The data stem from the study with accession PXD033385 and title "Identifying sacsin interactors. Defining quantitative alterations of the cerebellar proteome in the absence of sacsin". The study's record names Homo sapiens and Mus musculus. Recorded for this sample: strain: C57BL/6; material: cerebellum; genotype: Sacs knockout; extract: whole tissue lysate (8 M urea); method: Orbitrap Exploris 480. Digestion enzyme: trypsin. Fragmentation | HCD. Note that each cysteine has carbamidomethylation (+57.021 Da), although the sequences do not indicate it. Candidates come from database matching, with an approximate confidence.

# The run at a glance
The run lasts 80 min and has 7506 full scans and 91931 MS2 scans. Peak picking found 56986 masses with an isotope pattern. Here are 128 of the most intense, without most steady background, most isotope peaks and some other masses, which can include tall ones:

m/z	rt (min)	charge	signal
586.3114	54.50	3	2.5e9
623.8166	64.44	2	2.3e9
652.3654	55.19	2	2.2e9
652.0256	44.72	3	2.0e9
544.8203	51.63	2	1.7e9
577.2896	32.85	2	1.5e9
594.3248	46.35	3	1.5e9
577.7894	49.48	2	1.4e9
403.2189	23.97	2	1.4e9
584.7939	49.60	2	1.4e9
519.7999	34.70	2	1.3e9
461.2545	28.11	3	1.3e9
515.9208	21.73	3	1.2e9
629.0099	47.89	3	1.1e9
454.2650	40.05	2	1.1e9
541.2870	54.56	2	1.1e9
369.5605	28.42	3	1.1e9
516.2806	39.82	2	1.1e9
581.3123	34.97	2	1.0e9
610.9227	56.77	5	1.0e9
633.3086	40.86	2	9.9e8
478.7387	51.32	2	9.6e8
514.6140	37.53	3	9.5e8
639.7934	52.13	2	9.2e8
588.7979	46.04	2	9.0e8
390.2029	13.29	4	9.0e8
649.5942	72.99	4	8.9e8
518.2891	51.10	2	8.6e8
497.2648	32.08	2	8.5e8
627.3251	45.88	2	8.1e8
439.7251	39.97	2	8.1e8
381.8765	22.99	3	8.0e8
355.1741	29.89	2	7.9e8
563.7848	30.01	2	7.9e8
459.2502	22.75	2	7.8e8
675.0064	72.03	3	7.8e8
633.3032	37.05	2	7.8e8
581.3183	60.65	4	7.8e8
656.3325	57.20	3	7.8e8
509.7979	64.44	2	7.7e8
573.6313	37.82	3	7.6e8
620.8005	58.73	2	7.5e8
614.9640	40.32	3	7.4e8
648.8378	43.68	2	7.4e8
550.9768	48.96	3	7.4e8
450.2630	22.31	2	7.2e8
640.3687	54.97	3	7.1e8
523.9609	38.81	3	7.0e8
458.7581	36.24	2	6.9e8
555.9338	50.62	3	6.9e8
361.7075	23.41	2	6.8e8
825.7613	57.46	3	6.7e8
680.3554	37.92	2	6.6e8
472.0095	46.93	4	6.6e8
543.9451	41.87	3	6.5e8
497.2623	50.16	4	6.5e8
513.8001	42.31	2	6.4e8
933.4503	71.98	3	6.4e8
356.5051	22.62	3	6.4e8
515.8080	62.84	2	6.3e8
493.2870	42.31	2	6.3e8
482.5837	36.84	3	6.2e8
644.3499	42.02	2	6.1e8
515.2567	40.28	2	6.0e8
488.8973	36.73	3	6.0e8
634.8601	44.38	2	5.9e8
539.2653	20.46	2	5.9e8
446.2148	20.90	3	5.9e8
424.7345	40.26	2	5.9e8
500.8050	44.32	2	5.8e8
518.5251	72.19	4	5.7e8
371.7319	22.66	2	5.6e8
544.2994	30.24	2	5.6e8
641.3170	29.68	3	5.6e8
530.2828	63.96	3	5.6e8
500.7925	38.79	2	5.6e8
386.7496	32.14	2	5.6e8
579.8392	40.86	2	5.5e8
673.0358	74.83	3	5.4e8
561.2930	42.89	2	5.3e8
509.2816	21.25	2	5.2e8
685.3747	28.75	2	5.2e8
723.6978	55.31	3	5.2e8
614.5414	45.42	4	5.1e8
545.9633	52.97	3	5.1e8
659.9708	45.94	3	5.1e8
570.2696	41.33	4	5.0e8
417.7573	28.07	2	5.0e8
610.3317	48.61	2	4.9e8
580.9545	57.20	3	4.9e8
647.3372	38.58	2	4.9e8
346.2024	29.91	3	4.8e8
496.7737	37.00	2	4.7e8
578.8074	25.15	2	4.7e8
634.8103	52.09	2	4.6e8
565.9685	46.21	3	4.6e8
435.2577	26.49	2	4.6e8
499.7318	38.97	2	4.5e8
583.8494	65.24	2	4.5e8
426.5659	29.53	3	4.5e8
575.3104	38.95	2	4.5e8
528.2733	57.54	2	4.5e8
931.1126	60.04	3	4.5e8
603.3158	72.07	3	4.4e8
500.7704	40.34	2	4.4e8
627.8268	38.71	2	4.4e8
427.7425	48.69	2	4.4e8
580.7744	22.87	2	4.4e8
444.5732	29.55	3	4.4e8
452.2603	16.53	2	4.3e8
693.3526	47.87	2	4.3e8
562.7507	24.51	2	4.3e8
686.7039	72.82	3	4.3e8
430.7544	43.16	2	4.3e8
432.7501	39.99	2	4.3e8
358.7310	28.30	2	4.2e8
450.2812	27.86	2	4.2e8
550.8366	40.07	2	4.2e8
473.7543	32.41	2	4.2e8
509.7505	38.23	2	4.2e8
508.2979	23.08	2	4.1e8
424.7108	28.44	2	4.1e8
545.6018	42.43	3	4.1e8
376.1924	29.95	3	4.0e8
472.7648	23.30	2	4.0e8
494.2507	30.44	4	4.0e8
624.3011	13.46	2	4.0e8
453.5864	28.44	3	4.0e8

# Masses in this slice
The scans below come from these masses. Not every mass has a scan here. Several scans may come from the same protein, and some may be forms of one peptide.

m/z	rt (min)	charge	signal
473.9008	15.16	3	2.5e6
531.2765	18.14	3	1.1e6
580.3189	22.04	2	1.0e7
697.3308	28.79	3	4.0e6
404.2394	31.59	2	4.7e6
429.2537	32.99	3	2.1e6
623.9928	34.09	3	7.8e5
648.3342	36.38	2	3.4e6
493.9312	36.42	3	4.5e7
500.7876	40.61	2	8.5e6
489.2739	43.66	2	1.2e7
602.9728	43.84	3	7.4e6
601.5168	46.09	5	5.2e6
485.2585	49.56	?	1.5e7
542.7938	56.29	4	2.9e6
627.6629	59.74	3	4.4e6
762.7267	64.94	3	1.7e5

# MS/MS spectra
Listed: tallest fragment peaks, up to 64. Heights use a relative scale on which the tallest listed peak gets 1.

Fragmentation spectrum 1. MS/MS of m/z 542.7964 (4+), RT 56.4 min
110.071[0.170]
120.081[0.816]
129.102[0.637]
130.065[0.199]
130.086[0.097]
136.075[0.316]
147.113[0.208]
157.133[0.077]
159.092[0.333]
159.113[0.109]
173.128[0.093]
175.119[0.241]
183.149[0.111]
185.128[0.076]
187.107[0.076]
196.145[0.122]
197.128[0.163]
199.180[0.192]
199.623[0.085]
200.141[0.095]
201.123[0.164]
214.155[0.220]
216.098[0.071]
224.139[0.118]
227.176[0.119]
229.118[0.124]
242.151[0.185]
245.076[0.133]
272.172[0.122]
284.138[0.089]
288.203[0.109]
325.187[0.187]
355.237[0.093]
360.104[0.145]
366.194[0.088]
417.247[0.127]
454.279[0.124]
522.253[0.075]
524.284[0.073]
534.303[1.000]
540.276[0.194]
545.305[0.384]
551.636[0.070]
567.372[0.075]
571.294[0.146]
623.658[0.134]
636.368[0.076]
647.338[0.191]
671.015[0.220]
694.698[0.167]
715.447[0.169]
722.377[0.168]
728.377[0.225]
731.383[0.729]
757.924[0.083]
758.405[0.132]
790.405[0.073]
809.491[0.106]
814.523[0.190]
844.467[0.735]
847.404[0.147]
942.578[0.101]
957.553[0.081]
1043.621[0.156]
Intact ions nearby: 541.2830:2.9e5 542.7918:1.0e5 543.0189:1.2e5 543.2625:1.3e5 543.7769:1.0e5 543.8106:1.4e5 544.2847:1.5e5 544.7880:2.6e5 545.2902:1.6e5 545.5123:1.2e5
Fragment annotation:
ion	m/z
y1 +K	147.113
y6	715.447
y7 +V	814.523
y7^3+	272.172
y8 +Q	942.578
y9 +T	1043.621
y11^2+ +DL	636.368
y13^2+ +DE	758.405
b2 +QS	216.098
b5 +PIN	540.276
y1-H2O	129.102
y1-NH3	130.086
Proposed sequence: QSPINIDEDLTQVNVNLKK
Match probability: 90%

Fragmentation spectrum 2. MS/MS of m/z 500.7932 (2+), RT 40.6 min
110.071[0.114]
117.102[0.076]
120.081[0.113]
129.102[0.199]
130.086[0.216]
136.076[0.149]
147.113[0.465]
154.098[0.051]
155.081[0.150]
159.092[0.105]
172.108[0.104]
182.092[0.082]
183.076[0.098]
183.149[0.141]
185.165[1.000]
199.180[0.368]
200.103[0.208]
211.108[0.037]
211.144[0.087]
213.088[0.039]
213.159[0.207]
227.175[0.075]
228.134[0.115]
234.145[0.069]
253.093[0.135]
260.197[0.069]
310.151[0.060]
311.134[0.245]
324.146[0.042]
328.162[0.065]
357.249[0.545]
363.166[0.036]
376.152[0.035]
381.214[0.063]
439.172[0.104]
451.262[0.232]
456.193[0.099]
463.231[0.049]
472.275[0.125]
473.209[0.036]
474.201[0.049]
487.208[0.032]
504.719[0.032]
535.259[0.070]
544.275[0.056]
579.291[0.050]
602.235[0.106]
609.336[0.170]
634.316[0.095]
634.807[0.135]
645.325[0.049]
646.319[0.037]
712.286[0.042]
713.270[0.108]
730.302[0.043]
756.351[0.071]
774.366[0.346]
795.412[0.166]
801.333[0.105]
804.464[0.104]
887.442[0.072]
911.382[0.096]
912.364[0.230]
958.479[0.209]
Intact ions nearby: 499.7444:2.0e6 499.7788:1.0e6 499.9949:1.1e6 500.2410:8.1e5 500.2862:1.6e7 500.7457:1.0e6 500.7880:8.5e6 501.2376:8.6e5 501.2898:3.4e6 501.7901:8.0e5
Fragment annotation: no ion series assigned
Proposed sequence: unknown
Several fragments fit a peptide of similar m/z: LVQAQYWHDPIK (3+, m/z 499.93): y1 147.113, b2 213.159, y2 260.197, y3 357.249, y4 472.275, y5 609.336, y6 795.412, y7 958.479

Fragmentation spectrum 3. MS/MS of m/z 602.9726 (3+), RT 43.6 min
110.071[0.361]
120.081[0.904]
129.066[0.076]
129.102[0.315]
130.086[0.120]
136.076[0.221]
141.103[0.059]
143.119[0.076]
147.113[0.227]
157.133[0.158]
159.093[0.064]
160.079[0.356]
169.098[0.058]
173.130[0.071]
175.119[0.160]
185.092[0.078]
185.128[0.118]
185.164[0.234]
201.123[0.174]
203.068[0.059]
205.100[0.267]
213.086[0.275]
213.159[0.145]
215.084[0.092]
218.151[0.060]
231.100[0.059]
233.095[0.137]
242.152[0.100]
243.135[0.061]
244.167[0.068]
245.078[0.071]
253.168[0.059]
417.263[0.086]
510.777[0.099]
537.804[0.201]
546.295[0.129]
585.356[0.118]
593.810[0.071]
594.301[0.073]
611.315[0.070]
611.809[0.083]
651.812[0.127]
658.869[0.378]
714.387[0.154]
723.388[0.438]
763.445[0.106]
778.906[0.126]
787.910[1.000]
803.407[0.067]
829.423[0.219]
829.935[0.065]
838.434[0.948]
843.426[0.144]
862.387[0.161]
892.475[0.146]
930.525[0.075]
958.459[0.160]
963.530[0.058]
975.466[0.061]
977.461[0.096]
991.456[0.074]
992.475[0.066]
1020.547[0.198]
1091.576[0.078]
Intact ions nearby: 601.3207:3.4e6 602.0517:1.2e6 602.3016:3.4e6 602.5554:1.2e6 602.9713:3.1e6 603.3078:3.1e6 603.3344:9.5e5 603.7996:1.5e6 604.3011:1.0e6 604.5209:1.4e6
Fragment annotation:
ion	m/z
y1 +R	175.119
y10^2+	537.804
y12^2+ +LE	658.869
y13^2+ +E	723.388
y14^2+ +E	787.910
y15^2+ +T	838.434
b2 +MT	233.095
y11-NH3^2+	593.810
y13-H2O^2+	714.387
y14-H2O^2+	778.906
y15-H2O^2+	829.423
b2-H2O	215.084
a2	205.100
Proposed sequence: MTEELEALRNSSLGTR
Match probability: 90%

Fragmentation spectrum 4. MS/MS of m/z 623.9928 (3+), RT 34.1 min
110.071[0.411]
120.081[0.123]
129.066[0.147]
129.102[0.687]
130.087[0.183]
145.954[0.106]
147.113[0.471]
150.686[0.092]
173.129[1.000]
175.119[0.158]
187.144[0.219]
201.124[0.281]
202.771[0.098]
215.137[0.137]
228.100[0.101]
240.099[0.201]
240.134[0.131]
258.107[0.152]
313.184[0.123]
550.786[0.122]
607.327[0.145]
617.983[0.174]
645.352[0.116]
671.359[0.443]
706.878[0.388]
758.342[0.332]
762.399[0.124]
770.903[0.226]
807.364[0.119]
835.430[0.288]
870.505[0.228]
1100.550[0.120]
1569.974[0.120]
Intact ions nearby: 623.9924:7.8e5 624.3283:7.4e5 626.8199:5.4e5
Fragment annotation:
ion	m/z
y1 +K	147.113
y8	870.505
y10 +DD	1100.550
y10^2+	550.786
y11^2+ +L	607.327
y13^2+ +GA	671.359
y14^2+ +A	706.878
y15^2+ +Q	770.903
y16^2+ +E	835.430
b2 +SL	201.124
y1-H2O	129.102
y1-NH3	130.087
y4-NH3^2+	215.137
y15-NH3^2+	762.399
a2	173.129
parent-H2O^3+	617.983
internal AG	129.066
internal EQ-H2O	240.099
internal EQ	258.107
internal AGAL	313.184
Proposed sequence: SLEQAGALDDPNRGSLVK
Match probability: 90%

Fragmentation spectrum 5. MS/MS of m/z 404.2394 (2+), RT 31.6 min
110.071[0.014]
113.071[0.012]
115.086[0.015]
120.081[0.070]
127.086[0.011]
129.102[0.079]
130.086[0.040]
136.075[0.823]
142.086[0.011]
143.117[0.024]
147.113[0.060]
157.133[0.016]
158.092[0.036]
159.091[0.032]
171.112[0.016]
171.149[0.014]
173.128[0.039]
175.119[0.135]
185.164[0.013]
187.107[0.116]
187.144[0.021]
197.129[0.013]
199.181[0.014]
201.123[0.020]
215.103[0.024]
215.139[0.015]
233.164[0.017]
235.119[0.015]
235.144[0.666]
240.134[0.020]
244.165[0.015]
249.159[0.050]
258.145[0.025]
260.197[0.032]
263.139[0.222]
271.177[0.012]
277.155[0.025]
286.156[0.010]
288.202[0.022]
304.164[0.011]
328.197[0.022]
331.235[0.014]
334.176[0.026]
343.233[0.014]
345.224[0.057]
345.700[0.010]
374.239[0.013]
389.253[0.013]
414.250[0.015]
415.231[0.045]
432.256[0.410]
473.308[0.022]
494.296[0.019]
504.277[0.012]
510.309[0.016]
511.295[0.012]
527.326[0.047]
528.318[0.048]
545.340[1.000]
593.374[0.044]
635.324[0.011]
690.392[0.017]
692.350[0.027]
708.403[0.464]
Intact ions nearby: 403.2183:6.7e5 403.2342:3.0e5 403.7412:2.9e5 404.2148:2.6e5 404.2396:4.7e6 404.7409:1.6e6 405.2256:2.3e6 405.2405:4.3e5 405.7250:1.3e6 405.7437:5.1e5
Fragment annotation:
ion	m/z
y1 +R	175.119
y2 +L	288.202
y3 +G	345.224
y4 +S	432.256
y5 +L	545.340
y6 +Y	708.403
b2 +VY	263.139
y1-NH3	158.092
y2-NH3	271.177
y3-NH3	328.197
y4-H2O	414.250
y4-NH3	415.231
y5-H2O	527.326
y5-NH3	528.318
y6-H2O	690.392
y6-H2O^2+	345.700
a2	235.144
internal GL-CO	143.117
internal GL	171.112
internal LS-CO	173.128
internal LS	201.123
internal LSG-H2O	240.134
internal YL-CO	249.159
internal LSG	258.145
internal YL	277.155
Y immonium	136.075
Proposed sequence: VYLSGLR
Match probability: 99%

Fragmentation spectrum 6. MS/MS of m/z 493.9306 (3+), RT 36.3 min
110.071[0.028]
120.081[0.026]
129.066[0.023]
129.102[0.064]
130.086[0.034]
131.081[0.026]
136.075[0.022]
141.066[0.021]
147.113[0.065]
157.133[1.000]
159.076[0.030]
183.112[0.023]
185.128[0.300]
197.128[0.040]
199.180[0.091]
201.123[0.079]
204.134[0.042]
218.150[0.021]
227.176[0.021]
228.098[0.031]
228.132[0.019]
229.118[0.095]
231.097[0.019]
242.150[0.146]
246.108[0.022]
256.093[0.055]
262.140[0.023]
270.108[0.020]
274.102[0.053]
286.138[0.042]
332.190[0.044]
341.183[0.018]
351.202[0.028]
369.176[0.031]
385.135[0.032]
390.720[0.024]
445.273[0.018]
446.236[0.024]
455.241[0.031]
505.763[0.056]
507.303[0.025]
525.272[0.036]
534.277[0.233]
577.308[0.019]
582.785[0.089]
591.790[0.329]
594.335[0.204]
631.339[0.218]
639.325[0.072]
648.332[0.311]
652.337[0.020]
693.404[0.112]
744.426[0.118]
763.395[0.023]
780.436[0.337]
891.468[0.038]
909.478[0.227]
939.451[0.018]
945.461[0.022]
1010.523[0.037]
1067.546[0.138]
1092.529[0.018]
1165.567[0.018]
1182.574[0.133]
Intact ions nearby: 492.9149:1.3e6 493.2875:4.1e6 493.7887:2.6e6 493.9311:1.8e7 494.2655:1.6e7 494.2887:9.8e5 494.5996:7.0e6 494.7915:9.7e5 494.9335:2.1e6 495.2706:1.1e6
Fragment annotation:
ion	m/z
y1 +K	147.113
y2 +G	204.134
y3 +F	351.202
y4 +R	507.303
y5 +S	594.335
y6 +V	693.404
y7 +S	780.436
y7^2+	390.720
y8 +E	909.478
y8^2+	455.241
y9 +T	1010.523
y9^2+	505.763
y10 +G	1067.546
y10^2+	534.277
y11 +D	1182.574
y11^2+	591.790
y12^2+ +I	648.332
b2 +AI	185.128
y1-H2O	129.102
y1-NH3	130.086
y5-NH3	577.308
y8-H2O	891.468
y8-H2O^2+	446.236
y10-H2O^2+	525.272
y11-H2O^2+	582.785
y12-H2O^2+	639.325
a2	157.133
internal GT-CO	131.081
internal GT-H2O	141.066
internal GT	159.076
internal II-CO	199.180
internal ID-CO	201.123
internal II	227.176
internal ID	229.118
internal TE	231.097
internal DGT-H2O	256.093
internal DGT	274.102
internal IDG	286.138
F immonium	120.081
Proposed sequence: AIIDGTESVSRFGK
Match probability: 99%
Probably mixed in: GALLGEINAK (2+, m/z 493.29): b2 129.066, y2 218.150, b3 242.150, y3 332.190, y4 445.273, y6 631.339, y7 744.426

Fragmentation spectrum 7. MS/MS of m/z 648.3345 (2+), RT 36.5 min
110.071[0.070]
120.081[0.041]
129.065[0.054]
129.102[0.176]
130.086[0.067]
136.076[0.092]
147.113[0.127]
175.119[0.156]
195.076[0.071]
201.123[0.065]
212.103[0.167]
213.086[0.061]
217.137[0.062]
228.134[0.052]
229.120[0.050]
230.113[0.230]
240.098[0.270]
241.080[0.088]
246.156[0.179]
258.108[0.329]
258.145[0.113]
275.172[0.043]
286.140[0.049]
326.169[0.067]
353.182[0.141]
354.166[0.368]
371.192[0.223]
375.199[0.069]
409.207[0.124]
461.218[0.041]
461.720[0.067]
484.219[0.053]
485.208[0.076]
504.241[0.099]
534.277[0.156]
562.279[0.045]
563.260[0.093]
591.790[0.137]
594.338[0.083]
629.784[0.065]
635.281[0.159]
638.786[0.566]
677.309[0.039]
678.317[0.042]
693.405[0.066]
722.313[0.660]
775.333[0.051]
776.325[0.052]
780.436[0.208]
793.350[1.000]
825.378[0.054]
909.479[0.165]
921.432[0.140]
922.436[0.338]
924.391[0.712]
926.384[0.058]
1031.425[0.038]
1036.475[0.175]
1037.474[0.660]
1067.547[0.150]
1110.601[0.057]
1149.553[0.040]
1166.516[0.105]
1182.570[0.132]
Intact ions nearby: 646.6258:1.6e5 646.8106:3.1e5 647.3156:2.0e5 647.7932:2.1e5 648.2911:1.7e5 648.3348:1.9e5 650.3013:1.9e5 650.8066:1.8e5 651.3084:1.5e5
Against scan 6, this peptide measures about 184.12 Da lighter. Recurring here: scan 6's y5, y6, y7, y8, y10, y10^2+, y11 and y11^2+.
Fragment annotation:
ion	m/z
y1 +K	147.113
y5	594.338
y6 +V	693.405
y7 +S	780.436
y8 +E	909.479
y10 +GT	1067.547
y10^2+	534.277
y11 +D	1182.570
y11^2+	591.790
b2 +ID	229.120
b3 +G	286.140
b11	1149.553
y1-H2O	129.102
y1-NH3	130.086
a2	201.123
a3	258.145
F immonium	120.081
Proposed sequence: IDGTESVSRFGK
Match probability: 99%

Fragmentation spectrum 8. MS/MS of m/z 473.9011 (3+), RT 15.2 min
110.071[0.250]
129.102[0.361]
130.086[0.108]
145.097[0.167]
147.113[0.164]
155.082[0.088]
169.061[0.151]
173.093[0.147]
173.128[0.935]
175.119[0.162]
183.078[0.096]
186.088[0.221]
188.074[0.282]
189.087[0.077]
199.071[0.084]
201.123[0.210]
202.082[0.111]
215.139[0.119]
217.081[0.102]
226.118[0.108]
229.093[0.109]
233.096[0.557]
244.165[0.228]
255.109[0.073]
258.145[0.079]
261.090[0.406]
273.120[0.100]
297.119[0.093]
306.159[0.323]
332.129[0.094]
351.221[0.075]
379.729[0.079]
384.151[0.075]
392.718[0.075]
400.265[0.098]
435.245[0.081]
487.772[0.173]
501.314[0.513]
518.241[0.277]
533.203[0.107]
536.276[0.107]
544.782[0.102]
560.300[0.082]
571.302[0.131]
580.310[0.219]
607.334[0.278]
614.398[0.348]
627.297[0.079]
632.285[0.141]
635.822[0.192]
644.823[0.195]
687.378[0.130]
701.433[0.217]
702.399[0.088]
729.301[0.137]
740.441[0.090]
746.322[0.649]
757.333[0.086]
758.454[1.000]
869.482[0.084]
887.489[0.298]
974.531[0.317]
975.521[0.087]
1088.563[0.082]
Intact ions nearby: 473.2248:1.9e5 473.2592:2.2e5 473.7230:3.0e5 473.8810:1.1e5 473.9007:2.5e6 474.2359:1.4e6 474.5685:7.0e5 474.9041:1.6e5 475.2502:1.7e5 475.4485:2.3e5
Fragment annotation:
ion	m/z
y1 +K	147.113
y2 +P	244.165
y3 +R	400.265
y4 +T	501.314
y5 +L	614.398
y6 +S	701.433
y6^2+	351.221
y7 +G	758.454
y7^2+	379.729
y8 +E	887.489
y9 +S	974.531
y9^2+	487.772
y10 +N	1088.563
y10^2+	544.782
y11^2+ +A	580.310
y12^2+ +E	644.823
b2 +ME	261.090
b3 +A	332.129
b5 +NS	533.203
y1-H2O	129.102
y1-NH3	130.086
y7-H2O	740.441
y8-H2O	869.482
y8-H2O^2+	435.245
y10-NH3^2+	536.276
y11-H2O^2+	571.302
y12-H2O^2+	635.822
a2	233.096
internal SL-CO	173.128
internal AN	186.088
internal SE-CO	189.087
internal SE-H2O	199.071
internal SL	201.123
internal NS	202.082
internal LT	215.139
internal SE	217.081
internal ANS-H2O	255.109
internal GSL	258.145
internal ANS	273.120
Proposed sequence: MEANSEGSLTRPK
Match probability: 99%

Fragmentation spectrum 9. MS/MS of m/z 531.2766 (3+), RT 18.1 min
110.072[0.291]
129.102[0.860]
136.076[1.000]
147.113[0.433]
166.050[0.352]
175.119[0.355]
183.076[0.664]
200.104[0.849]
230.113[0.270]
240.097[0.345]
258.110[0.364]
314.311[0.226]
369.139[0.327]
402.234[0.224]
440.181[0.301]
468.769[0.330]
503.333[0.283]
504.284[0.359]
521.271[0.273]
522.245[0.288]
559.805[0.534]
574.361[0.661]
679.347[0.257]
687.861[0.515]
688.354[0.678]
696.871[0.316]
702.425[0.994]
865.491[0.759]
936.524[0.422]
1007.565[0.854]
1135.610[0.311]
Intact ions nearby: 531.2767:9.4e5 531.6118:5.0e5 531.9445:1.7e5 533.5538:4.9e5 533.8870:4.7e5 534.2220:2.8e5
Fragment annotation:
ion	m/z
y1 +K	147.113
y4 +SLR	503.333
y5 +A	574.361
y6 +Q	702.425
y7 +Y	865.491
y8 +A	936.524
y8^2+	468.769
y9 +A	1007.565
y9^2+	504.284
y10 +Q	1135.610
y12^2+ +QE	696.871
b2 +AQ	200.104
y1-H2O	129.102
y10-NH3^2+	559.805
y12-H2O^2+	687.861
y12-NH3^2+	688.354
b2-NH3	183.076
b4-NH3	440.181
internal QE-CO	230.113
internal QE-H2O	240.097
internal QE	258.110
Y immonium	136.076
Proposed sequence: AQQEQAAYQASLRK
Match probability: 99%

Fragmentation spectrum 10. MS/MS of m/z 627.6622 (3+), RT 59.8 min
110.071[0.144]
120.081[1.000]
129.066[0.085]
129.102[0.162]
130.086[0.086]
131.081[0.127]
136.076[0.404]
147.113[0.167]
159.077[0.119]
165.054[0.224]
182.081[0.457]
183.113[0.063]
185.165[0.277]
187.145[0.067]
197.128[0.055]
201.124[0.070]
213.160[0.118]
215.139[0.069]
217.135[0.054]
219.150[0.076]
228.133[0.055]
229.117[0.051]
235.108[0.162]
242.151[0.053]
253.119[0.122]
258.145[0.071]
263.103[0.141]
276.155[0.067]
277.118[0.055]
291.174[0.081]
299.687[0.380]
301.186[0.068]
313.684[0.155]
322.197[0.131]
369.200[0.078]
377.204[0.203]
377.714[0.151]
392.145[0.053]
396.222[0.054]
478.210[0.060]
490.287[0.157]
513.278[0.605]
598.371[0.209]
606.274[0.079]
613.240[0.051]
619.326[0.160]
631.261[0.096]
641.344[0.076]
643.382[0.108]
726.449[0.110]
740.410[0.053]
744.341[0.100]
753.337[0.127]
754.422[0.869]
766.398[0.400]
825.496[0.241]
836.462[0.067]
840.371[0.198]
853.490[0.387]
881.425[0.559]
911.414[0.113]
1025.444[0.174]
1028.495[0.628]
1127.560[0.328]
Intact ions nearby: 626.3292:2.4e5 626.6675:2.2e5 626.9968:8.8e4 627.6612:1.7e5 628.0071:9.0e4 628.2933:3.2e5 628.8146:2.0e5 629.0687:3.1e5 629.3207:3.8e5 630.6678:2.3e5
Fragment annotation:
ion	m/z
y1 +K	147.113
y2 +E	276.155
y3 +T	377.204
y4 +L	490.287
y5 +E	619.326
y6 +F	766.398
y7 +D	881.425
y8 +F	1028.495
y9 +V	1127.560
b4	513.278
b5^2+ +I	313.684
b6 +Q	754.422
b6^2+	377.714
b7 +V	853.490
y1-H2O	129.102
y1-NH3	130.086
y2-H2O	258.145
b6-NH3^2+	369.200
b7-NH3	836.462
a7	825.496
internal LT-CO	187.145
internal LT-H2O	197.128
internal LT	215.139
internal NI	228.133
internal FD-CO	235.108
internal IQ	242.151
internal FD	263.103
internal FE	277.118
internal DFE	392.145
F immonium	120.081
Proposed sequence: IRENIQVFDFELTEK
Match probability: 99%

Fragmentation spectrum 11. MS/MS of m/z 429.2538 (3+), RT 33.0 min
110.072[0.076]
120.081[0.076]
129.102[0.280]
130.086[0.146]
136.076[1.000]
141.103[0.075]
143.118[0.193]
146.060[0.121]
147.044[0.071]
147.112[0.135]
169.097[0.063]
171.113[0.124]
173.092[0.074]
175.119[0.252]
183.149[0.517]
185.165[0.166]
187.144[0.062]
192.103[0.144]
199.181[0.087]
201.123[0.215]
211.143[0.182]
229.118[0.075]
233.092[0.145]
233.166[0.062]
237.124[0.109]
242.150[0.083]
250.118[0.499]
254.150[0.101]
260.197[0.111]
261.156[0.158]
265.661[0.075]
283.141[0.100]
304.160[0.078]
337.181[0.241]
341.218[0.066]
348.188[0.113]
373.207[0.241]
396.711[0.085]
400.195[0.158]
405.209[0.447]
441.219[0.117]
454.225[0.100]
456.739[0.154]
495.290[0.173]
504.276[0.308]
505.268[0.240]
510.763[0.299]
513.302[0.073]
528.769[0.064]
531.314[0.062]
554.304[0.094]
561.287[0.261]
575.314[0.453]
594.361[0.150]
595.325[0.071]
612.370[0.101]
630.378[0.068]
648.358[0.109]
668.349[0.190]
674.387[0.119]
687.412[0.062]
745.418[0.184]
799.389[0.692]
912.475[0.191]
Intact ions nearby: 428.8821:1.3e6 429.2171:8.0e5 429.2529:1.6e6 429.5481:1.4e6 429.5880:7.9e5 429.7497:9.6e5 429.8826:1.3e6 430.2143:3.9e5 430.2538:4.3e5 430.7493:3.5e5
Fragment annotation:
ion	m/z
y1 +K	147.112
y3 +GG	261.156
y4 +S	348.188
y5 +G	405.209
y6 +V	504.276
y7 +A	575.314
y8 +V	674.387
b3 +VLQ	341.218
b5 +AT	513.302
b6 +V	612.370
y1-H2O	129.102
y1-NH3	130.086
b5-H2O	495.290
b6-H2O	594.361
a2	185.165
Proposed sequence: VLQATVVAVGSGGK
Match probability: 99%
Probably mixed in: NYPIMNLHER (3+, m/z 429.55): y1 175.119, y2 304.160, y3 441.219, y4 554.304, y5 668.349, y6 799.389, y7 912.475

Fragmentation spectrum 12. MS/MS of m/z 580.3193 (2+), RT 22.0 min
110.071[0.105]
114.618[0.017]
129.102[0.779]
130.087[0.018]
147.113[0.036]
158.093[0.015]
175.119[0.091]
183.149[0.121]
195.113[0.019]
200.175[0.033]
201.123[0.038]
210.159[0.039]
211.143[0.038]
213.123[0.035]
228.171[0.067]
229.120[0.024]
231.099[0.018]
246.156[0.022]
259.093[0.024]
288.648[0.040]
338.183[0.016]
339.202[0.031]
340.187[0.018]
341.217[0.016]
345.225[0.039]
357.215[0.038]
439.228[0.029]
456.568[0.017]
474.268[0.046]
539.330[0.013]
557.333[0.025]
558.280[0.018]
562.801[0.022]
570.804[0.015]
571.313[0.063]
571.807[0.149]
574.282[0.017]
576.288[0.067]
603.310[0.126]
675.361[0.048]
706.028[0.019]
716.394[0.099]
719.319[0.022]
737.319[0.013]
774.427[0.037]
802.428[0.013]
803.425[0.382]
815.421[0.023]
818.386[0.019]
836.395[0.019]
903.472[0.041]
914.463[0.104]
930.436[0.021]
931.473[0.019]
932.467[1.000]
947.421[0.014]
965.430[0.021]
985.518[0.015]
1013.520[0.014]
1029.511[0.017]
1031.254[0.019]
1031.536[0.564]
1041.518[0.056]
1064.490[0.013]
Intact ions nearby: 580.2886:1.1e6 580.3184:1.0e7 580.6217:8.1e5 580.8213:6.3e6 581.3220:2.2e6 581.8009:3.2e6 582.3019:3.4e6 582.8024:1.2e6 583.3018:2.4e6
Fragment annotation:
ion	m/z
y1 +R	175.119
y2 +A	246.156
y3 +V	345.225
y4 +E	474.268
y5 +E	603.310
y6 +L	716.394
y7 +S	803.425
y8 +E	932.467
y9 +V	1031.536
b2 +KV	228.171
b3 +E	357.215
b5 +SL	557.333
b7 +EE	815.421
b9 +VA	985.518
y1-NH3	158.093
y8-H2O	914.463
y9-H2O	1013.520
b2-H2O	210.159
b2-NH3	211.143
b3-H2O	339.202
b3-NH3	340.187
a2	200.175
parent-H2O^2+	571.313
parent-NH3^2+	571.807
internal SL	201.123
internal VE	229.120
internal EE-CO	231.099
internal EE	259.093
Proposed sequence: KVESLEEVAR
Match probability: 99%

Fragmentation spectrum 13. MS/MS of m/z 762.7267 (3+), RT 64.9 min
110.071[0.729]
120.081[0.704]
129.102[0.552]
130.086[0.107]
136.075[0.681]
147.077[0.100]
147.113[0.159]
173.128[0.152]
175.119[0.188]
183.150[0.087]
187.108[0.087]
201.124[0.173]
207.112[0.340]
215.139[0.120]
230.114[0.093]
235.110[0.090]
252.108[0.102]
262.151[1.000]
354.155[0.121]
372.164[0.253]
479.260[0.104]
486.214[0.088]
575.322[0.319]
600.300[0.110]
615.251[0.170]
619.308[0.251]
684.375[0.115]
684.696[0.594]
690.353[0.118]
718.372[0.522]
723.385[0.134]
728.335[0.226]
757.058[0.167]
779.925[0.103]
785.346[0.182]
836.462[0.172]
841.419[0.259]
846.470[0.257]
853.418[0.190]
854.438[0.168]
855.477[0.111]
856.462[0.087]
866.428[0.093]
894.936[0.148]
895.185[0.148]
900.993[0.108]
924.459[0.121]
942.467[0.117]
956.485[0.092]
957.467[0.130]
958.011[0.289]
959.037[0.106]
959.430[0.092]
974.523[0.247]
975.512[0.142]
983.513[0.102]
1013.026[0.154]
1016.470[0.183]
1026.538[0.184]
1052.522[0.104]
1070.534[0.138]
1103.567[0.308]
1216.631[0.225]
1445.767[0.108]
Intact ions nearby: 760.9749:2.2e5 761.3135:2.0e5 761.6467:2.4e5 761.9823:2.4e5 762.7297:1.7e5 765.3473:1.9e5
Fragment annotation:
ion	m/z
y1 +R	175.119
y2 +S	262.151
y5 +ELD	619.308
y6 +V	718.372
y7 +K	846.470
y8 +Q	974.523
y9 +E	1103.567
y12 +TQL	1445.767
y12^2+	723.385
y13^2+ +L	779.925
y14^2+ +L	836.462
y15^2+ +E	900.993
y16^2+ +N	958.011
y17^2+ +H	1026.538
y17^3+	684.696
b2 +SF	235.110
b3 +H	372.164
b4 +N	486.214
b5 +E	615.251
b6 +L	728.335
b7 +L	841.419
b8 +T	942.467
b9 +Q	1070.534
b17^2+	1013.026
y8-NH3^2+	479.260
b3-H2O	354.155
b8-H2O	924.459
b9-H2O	1052.522
a2	207.112
parent-NH3^3+	757.058
internal LT	215.139
internal TQ	230.114
internal HN	252.108
H immonium	110.071
F immonium	120.081
Proposed sequence: SFHNELLTQLEQKVELDSR
Match probability: 99%

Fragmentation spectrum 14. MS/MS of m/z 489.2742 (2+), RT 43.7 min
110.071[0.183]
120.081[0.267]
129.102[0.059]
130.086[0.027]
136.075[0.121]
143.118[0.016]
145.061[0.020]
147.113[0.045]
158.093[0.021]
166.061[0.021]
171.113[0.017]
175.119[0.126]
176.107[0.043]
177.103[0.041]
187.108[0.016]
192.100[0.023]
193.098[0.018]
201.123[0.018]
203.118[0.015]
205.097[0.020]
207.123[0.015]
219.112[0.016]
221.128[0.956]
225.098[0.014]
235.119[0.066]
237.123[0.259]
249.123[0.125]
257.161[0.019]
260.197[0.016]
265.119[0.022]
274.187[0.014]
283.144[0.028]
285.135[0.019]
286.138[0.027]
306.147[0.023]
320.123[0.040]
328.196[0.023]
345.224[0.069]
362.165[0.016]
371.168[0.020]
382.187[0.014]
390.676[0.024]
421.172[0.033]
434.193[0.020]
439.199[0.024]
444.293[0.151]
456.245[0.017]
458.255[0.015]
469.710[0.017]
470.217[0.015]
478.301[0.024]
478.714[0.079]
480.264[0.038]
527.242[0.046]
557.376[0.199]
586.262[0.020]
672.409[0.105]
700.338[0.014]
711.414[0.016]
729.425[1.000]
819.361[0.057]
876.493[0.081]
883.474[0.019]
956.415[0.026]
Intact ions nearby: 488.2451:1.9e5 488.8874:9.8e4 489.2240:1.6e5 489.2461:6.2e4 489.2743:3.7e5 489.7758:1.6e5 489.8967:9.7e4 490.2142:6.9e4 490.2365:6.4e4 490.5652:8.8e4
Fragment annotation:
ion	m/z
y1 +R	175.119
y2 +V	274.187
y3 +A	345.224
y4 +V	444.293
y5 +I	557.376
y6 +D	672.409
y7 +G	729.425
y8 +F	876.493
b2 +TF	249.123
b3 +G	306.147
b4 +D	421.172
y1-NH3	158.093
y2-NH3	257.161
y3-NH3	328.196
y7-H2O	711.414
a2	221.128
parent-H2O^2+	480.264
internal VA-CO	143.118
internal VA	171.113
internal FG-CO	177.103
internal FG	205.097
internal GDI	286.138
internal FGD	320.123
F immonium	120.081
Proposed sequence: TFGDIVAVR
Match probability: 99%

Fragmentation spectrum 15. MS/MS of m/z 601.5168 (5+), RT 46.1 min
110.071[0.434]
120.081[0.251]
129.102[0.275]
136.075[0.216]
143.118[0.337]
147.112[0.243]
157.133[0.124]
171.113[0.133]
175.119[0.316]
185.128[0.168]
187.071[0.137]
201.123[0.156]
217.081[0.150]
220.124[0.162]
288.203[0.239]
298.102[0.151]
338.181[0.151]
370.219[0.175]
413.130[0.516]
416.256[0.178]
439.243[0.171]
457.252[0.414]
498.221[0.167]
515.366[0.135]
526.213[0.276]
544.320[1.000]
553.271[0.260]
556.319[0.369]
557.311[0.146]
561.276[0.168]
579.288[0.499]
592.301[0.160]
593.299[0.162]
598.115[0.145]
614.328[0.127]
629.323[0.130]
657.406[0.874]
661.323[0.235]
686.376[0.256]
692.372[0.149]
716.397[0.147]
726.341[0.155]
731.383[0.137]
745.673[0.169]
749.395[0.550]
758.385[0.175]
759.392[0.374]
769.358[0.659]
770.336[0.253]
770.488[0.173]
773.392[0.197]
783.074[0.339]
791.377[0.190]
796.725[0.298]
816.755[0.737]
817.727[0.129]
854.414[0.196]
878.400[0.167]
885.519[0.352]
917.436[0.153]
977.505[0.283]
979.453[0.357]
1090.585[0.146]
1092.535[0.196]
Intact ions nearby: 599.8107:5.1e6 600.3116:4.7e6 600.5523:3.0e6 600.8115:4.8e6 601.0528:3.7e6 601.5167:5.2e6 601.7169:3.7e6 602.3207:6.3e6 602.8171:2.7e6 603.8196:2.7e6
Fragment annotation:
ion	m/z
y1 +K	147.112
y4 +VIR	515.366
y8	977.505
y9 +L	1090.585
y10^2+ +H	614.328
y14^2+	773.392
y21^3+	759.392
y22^3+ +A	783.074
y23^3+ +T	816.755
b3 +RNV	370.219
b4 +S	457.252
b5 +V	556.319
b13^2+	686.376
b22^3+	758.385
b23^3+ +D	796.725
y1-H2O	129.102
b4-H2O	439.243
b4-H2O^2+	220.124
b15-H2O^2+	749.395
parent-NH3^5+	598.115
H immonium	110.071
F immonium	120.081
Y immonium	136.075
Proposed sequence: RNVSVTAYRPLGGSGGGFHLMDDTVIRK
Match probability: 99%
Probably mixed in: HSLPSGLGLSETQITSHGFDSTK (4+, m/z 600.55): b3 338.181, b6 579.288, b7 692.372, y8 878.400, y9 979.453, y10 1092.535

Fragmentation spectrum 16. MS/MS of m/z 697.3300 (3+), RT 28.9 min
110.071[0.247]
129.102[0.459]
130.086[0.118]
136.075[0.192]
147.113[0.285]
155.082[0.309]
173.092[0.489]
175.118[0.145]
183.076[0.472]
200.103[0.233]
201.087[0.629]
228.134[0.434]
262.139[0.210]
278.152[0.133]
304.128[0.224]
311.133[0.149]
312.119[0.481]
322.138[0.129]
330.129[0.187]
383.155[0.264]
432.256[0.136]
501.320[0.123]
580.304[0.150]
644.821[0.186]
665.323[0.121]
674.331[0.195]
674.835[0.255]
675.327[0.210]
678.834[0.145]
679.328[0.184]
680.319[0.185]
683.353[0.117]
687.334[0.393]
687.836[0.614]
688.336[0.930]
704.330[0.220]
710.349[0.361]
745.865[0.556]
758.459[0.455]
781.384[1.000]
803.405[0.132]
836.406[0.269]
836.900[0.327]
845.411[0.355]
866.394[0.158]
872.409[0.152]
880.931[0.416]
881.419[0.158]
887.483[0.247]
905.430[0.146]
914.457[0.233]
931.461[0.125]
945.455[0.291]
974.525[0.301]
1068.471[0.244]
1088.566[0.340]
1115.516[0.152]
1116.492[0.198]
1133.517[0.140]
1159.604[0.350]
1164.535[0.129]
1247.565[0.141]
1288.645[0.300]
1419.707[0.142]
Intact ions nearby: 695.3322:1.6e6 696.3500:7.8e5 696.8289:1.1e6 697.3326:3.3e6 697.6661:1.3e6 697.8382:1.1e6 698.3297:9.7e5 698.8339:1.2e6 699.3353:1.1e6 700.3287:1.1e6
Against scan 8, this peptide measures about 670.29 Da heavier. Recurring here: scan 8's y1, y4, y7, y8, y9, y10, y11^2+ and y12^2+.
Fragment annotation:
ion	m/z
y1 +K	147.113
y4 +TRP	501.320
y7 +GSL	758.459
y8 +E	887.483
y9 +S	974.525
y10 +N	1088.566
y11 +A	1159.604
y11^2+	580.304
y12 +E	1288.645
y12^2+	644.821
y13^2+ +M	710.349
y14^2+ +A	745.865
y15^2+ +A	781.384
y16^2+ +Q	845.411
y17^2+ +A	880.931
y18^2+ +E	945.455
b2 +EA	201.087
b3 +E	330.129
y1-H2O	129.102
y1-NH3	130.086
y16-H2O^2+	836.406
y16-NH3^2+	836.900
b2-H2O	183.076
b3-H2O	312.119
b4-H2O	383.155
a2	173.092
internal AQ	200.103
Proposed sequence: EAEAQAAMEANSEGSLTRPK
Match probability: 99%

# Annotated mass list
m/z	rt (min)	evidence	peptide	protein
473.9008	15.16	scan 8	MEANSEGSLTRPK	Cplx1
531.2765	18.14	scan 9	AQQEQAAYQASLRK	Tacc2
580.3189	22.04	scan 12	KVESLEEVAR	Dao
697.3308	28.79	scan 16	EAEAQAAMEANSEGSLTRPK	Cplx1
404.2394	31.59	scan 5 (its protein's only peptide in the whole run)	VYLSGLR	Strada (rests on one peptide)
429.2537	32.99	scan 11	VLQATVVAVGSGGK	Hspe1
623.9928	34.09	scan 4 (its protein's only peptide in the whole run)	SLEQAGALDDPNRGSLVK	Zbtb21 (rests on one peptide)
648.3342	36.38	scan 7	IDGTESVSRFGK	Ptprz1
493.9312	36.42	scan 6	AIIDGTESVSRFGK	Ptprz1
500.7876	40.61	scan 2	not assigned	-
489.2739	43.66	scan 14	TFGDIVAVR	Fabp7
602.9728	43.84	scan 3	MTEELEALRNSSLGTR	Cdc42bpa
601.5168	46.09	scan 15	RNVSVTAYRPLGGSGGGFHLMDDTVIRK	Akr1e2
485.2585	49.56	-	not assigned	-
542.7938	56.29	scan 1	QSPINIDEDLTQVNVNLKK	Ptprz1
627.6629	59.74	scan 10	IRENIQVFDFELTEK	Akr1e2
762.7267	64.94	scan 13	SFHNELLTQLEQKVELDSR	Baiap2

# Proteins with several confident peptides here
- Scans 1, 6 and 7: 3 peptides of Receptor-type tyrosine-protein phosphatase zeta (Ptprz1, B9EKR1). These scans cover residues 61-79 and 195-208 of its 2312 residues.
- Scans 8 and 16: 2 peptides of Complexin-1 (Cplx1, P63040). These scans cover residues 79-98 of its 134 residues.
- Scans 10 and 15: 2 peptides of 1,5-anhydro-D-fructose reductase (Akr1e2, Q9DCT1). These scans cover residues 194-221 and 255-269 of its 301 residues.